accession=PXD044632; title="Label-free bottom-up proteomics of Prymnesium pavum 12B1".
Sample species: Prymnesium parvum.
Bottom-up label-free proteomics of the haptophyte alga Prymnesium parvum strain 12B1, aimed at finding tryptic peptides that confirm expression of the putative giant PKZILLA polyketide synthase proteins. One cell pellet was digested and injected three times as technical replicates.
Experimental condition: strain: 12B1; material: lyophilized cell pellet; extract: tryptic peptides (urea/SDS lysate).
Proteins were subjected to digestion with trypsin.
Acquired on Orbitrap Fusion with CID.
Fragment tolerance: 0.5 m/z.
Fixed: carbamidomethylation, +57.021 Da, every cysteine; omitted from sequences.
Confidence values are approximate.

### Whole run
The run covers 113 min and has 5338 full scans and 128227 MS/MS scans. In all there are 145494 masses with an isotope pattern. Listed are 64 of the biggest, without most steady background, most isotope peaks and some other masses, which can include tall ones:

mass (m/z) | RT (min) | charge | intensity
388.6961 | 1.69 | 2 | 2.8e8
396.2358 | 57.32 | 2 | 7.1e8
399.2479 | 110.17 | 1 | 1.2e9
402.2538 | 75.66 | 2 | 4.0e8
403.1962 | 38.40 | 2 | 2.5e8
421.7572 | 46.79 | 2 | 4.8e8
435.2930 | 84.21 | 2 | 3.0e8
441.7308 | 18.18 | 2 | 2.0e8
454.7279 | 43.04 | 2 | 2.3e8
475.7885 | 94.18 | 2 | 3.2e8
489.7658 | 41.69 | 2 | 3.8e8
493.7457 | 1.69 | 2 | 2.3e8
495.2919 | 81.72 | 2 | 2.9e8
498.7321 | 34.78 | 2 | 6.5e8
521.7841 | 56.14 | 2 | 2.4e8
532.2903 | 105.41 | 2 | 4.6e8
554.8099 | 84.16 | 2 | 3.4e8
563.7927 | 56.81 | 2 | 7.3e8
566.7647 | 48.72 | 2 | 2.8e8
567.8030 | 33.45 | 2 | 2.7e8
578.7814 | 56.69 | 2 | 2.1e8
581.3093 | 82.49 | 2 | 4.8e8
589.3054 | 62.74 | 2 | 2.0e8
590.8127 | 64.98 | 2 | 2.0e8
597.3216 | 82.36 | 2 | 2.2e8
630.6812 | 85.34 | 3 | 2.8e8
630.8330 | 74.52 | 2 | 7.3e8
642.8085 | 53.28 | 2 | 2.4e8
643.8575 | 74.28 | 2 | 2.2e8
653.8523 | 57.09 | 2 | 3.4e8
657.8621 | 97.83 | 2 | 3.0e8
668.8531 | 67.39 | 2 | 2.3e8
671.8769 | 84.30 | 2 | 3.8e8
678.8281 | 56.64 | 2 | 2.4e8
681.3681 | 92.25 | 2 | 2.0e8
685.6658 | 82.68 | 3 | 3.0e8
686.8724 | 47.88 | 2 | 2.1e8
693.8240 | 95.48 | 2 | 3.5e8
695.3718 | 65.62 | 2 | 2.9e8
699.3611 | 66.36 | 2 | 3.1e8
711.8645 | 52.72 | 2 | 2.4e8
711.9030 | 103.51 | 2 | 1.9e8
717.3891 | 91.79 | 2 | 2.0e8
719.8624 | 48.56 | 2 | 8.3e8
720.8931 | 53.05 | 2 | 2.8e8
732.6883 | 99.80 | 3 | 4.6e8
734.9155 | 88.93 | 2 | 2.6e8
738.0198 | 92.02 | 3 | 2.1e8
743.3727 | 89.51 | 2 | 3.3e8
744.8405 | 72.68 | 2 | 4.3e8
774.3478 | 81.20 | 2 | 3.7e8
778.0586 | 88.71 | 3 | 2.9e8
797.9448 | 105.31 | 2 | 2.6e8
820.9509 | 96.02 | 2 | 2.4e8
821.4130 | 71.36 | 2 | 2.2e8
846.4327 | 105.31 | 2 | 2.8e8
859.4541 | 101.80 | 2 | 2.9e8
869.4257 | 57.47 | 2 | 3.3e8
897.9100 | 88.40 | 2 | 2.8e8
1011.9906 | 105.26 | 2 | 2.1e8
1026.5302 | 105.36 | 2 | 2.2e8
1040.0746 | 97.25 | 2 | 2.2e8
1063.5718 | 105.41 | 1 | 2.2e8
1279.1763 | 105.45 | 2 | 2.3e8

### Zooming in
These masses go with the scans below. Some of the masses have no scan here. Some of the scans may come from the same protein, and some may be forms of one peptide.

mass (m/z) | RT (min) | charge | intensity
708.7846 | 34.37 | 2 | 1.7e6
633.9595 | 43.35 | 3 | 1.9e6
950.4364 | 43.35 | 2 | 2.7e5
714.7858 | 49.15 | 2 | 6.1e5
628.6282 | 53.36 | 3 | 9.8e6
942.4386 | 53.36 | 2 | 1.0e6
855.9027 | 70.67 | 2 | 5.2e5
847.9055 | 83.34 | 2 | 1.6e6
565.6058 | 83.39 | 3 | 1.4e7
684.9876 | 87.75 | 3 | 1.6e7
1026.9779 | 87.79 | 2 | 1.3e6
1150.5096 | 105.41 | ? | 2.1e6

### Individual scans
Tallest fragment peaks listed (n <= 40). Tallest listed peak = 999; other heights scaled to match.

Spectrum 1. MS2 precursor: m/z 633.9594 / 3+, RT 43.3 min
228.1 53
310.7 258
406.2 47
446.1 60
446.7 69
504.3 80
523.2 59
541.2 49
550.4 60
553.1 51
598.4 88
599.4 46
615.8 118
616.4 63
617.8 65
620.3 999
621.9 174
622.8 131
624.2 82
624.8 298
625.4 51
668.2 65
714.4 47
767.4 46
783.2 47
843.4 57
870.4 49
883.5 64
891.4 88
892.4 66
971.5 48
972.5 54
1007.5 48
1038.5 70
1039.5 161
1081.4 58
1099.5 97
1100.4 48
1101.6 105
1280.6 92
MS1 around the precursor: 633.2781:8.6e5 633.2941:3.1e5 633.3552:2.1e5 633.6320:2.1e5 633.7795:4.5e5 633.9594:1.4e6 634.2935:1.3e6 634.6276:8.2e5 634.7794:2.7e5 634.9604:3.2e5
Putative peptide: ELLKGETDGSSYPSGGM(ox)R, probability 90%
Source protein: GS catalytic domain-containing protein (AB1Y20_014018, A0AB34II45)
Annotated peaks: 310.7 is y6(2+); 523.2 is y5; 541.2 is b5; 550.4 is b11-H2O(2+); 615.8 is y12(2+); 620.3 is y6; 783.2 is y7; 870.4 is y8; 1099.5 is b11-H2O; 1100.4 is b11-H2O+i; 1280.6 is b12

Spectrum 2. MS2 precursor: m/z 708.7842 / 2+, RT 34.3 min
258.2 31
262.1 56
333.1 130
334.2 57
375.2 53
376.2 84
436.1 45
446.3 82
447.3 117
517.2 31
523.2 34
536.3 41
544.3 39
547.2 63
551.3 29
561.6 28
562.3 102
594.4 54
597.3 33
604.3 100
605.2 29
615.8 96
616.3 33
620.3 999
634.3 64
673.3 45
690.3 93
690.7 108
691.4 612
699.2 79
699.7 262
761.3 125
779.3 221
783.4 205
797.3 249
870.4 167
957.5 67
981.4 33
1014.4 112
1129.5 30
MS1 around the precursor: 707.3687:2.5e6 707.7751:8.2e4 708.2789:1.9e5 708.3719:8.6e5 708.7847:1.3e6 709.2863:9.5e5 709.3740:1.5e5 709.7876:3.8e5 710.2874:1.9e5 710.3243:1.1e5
Against scan 1, this peptide measures about 483.30 Da lighter. Shared peaks include that scan's y5, y6, y7, y8 and y12(2+). Shifted by that mass: scan 1's b12 to 797.3 (b8 here).
Putative peptide: GETDGSSYPSGGM(ox)R, probability 99%
Source protein: GS catalytic domain-containing protein (AB1Y20_014018, A0AB34II45)
Annotated peaks: 375.2 is a4; 523.2 is y5; 547.2 is b6; 615.8 is y12(2+); 616.3 is b7-H2O; 620.3 is y6; 634.3 is b7; 699.7 is parent-H2O(2+); 779.3 is b8-H2O; 783.4 is y7; 797.3 is b8; 870.4 is y8; 957.5 is y9; 981.4 is b10; 1014.4 is y10; 1129.5 is y11

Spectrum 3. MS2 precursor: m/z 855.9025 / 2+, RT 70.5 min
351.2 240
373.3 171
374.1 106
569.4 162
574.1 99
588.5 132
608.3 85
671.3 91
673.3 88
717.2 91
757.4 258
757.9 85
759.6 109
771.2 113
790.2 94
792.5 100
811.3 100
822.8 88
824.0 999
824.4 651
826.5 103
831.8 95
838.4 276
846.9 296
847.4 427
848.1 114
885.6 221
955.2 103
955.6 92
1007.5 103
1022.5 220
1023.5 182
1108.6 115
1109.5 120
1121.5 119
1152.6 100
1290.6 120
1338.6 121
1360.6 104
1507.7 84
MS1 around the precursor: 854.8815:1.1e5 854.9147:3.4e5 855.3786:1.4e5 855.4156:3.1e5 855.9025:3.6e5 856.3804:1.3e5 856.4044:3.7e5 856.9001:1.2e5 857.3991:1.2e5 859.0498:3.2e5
Putative peptide: LGM(ox)SGQVHNAMFAFGK, probability 90%
Source protein: GS catalytic domain-containing protein (AB1Y20_014018, A0AB34II45)
Annotated peaks: 351.2 is y3; 569.4 is y5; 671.3 is b7-H2O; 771.2 is y7 or y14(2+); 826.5 is b8; 846.9 is parent-H2O(2+); 885.6 is y8; 1022.5 is y9; 1023.5 is y9+i; 1121.5 is y10; 1360.6 is b13; 1507.7 is b14

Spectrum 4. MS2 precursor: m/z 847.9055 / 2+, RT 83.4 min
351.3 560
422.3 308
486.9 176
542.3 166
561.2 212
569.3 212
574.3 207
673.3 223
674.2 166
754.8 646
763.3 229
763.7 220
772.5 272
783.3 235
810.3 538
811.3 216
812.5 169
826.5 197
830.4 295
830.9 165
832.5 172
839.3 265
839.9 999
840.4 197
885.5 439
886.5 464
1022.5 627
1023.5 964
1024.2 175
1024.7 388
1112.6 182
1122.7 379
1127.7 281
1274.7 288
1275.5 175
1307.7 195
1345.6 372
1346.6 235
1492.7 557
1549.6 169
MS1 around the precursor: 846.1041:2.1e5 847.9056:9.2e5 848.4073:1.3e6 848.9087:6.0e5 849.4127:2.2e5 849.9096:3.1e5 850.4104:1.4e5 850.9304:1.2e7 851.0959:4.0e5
Compared with scan 3, this peptide measures about 15.99 Da lighter. The peaks in common include that scan's y3, y5, y8 and y9. Moved by the same mass: that scan's b8 to 810.3.
Putative peptide: LGMSGQVHNAMFAFGK, probability 90%
Source protein: GS catalytic domain-containing protein (AB1Y20_014018, A0AB34II45)
Annotated peaks: 351.3 is y3; 422.3 is y4; 561.2 is y10(2+); 569.3 is y5; 574.3 is b6; 673.3 is b7; 763.3 is y14(2+); 810.3 is b8; 811.3 is b8+i; 839.9 is parent-NH3(2+); 885.5 is y8; 1022.5 is y9

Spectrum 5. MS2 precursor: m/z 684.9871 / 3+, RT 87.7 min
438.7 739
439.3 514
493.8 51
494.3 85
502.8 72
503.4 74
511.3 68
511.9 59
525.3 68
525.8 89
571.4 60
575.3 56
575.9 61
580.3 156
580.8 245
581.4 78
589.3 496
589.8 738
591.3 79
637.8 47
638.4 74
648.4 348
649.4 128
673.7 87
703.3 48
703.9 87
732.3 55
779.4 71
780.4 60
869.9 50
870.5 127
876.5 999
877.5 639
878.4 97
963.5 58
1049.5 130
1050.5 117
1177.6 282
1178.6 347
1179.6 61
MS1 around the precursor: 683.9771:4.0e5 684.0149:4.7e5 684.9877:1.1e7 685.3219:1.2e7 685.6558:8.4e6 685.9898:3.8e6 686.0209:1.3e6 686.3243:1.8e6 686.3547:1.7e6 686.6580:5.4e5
Putative peptide: GASVYTHWFQPMGSTEVR, probability 90%
Source protein: GS catalytic domain-containing protein (AB1Y20_014018, A0AB34II45)
Annotated peaks: 438.7 is y8(2+); 493.8 is y9-H2O(2+); 502.8 is y9(2+); 525.3 is b9(2+); 580.3 is b10-H2O(2+) or y14(3+); 589.3 is b10(2+); 591.3 is y5; 637.8 is b11(2+); 648.4 is y6; 649.4 is y6+i; 703.3 is b12(2+); 779.4 is y7; 869.9 is y14(2+); 876.5 is y8; 877.5 is y8+i; 1049.5 is b9; 1177.6 is b10

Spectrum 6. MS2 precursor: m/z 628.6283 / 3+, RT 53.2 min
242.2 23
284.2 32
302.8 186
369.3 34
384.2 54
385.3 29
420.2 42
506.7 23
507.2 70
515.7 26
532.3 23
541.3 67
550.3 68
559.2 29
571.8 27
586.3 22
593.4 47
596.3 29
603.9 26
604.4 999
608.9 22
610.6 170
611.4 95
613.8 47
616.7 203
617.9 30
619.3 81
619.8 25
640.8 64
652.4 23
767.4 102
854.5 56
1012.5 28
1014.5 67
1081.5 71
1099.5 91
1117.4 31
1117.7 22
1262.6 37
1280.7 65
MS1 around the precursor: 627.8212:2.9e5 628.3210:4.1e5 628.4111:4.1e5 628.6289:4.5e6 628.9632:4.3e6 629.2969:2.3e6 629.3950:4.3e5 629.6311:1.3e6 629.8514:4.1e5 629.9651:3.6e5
Compared with scan 1, the neutral mass is about 15.99 Da lighter. Shared peaks include that scan's b5 and b12. Moved by the same mass, divided by the ion's charge: that scan's y5 to 507.2, y6 to 604.4, y6(2+) to 302.8, y7 to 767.4, y8 to 854.5.
Putative peptide: ELLKGETDGSSYPSGGMR, probability 90%
Source protein: GS catalytic domain-containing protein (AB1Y20_014018, A0AB34II45)
Annotated peaks: 302.8 is y6(2+); 384.2 is y7(2+); 420.2 is y4; 506.7 is b10-H2O(2+); 507.2 is y5; 515.7 is b10(2+); 541.3 is b5; 550.3 is b11-H2O(2+); 559.2 is b11(2+); 586.3 is y6-H2O; 604.4 is y6; 640.8 is b12(2+); 652.4 is b6-H2O; 767.4 is y7; 854.5 is y8; 1012.5 is b10-H2O; 1099.5 is b11-H2O; 1117.4 is b11; 1262.6 is b12-H2O; 1280.7 is b12

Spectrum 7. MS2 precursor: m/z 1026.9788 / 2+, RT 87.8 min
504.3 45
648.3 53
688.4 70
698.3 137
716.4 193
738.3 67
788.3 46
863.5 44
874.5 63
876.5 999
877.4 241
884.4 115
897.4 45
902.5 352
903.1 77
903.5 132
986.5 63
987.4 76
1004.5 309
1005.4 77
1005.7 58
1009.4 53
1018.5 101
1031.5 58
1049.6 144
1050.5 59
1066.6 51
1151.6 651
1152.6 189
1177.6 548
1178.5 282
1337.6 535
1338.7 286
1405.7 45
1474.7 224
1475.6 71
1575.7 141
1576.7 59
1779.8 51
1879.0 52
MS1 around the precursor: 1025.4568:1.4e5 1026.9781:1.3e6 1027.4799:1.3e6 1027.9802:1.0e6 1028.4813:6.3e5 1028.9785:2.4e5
The same neutral mass as scan 5, at another charge and at about the same time. The peaks in common include that scan's b9, b10, y6 and y8.
Putative peptide: GASVYTHWFQPMGSTEVR, probability 99%
Source protein: GS catalytic domain-containing protein (AB1Y20_014018, A0AB34II45)
Annotated peaks: 504.3 is y4; 648.3 is y6; 688.4 is a7; 698.3 is b7-H2O; 716.4 is b7; 788.3 is y13(2+); 874.5 is a8; 876.5 is y8; 877.4 is y8+i; 884.4 is b8-H2O; 902.5 is b8; 986.5 is y9-H2O; 987.4 is y9-NH3; 1004.5 is y9; 1005.4 is y9+i; 1031.5 is b9-H2O; 1049.6 is b9; 1050.5 is b9+i; 1151.6 is y10; 1152.6 is y10+i; 1177.6 is b10; 1178.5 is b10+i; 1337.6 is y11; 1338.7 is y11+i; 1405.7 is b12; 1474.7 is y12; 1475.6 is y12+i; 1575.7 is y13; 1576.7 is y13+i; 1779.8 is b16; 1879.0 is b17

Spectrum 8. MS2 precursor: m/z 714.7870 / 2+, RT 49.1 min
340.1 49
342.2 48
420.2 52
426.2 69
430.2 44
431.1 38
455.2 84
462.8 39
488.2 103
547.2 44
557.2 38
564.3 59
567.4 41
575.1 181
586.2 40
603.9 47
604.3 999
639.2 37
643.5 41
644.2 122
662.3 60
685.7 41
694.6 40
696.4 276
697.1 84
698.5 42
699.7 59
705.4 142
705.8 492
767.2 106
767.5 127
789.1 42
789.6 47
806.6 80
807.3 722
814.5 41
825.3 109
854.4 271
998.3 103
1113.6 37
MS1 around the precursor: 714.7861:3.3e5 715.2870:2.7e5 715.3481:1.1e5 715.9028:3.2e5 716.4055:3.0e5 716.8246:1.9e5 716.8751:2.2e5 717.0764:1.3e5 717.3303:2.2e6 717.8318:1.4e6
Against scan 6, this peptide measures about 455.30 Da lighter. Shared peaks include that scan's y4, y6, y7 and y8. Moved by the same mass: scan 6's b11 to 662.3 (b7 here), b12 to 825.3 (b8 here).
Putative peptide: (fo)-GETDGSSYPSGGMR, probability 90%
Source protein: GS catalytic domain-containing protein (AB1Y20_014018, A0AB34II45)
Annotated peaks: 420.2 is y4; 431.1 is b4; 488.2 is b5; 547.2 is a6; 557.2 is b6-H2O; 575.1 is b6; 586.2 is y6-H2O; 604.3 is y6; 644.2 is b7-H2O; 662.3 is b7; 705.8 is parent-H2O(2+); 767.5 is y7; 807.3 is b8-H2O; 825.3 is b8; 854.4 is y8; 998.3 is y10; 1113.6 is y11

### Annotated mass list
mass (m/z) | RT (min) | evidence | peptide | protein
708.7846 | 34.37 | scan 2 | GETDGSSYPSGGM(ox)R | GS catalytic domain-containing protein (A0AB34II45)
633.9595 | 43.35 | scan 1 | ELLKGETDGSSYPSGGM(ox)R | GS catalytic domain-containing protein (A0AB34II45)
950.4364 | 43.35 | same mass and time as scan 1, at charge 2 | ELLKGETDGSSYPSGGM(ox)R | GS catalytic domain-containing protein (A0AB34II45)
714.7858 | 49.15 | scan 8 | (fo)-GETDGSSYPSGGMR | GS catalytic domain-containing protein (A0AB34II45)
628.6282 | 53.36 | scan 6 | ELLKGETDGSSYPSGGMR | GS catalytic domain-containing protein (A0AB34II45)
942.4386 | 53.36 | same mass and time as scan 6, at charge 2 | ELLKGETDGSSYPSGGMR | GS catalytic domain-containing protein (A0AB34II45)
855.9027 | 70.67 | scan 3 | LGM(ox)SGQVHNAMFAFGK | GS catalytic domain-containing protein (A0AB34II45)
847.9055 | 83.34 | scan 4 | LGMSGQVHNAMFAFGK | GS catalytic domain-containing protein (A0AB34II45)
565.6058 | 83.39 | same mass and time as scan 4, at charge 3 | LGMSGQVHNAMFAFGK | GS catalytic domain-containing protein (A0AB34II45)
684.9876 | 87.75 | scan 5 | GASVYTHWFQPMGSTEVR | GS catalytic domain-containing protein (A0AB34II45)
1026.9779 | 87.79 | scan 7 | GASVYTHWFQPMGSTEVR | GS catalytic domain-containing protein (A0AB34II45)
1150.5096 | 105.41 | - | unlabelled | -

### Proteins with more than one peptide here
- Scans 1, 2, 3, 4, 5, 6, 7 and 8: 4 peptides of GS catalytic domain-containing protein (AB1Y20_014018, A0AB34II45). These scans cover residues 84-117 and 130-147 of its 707 residues.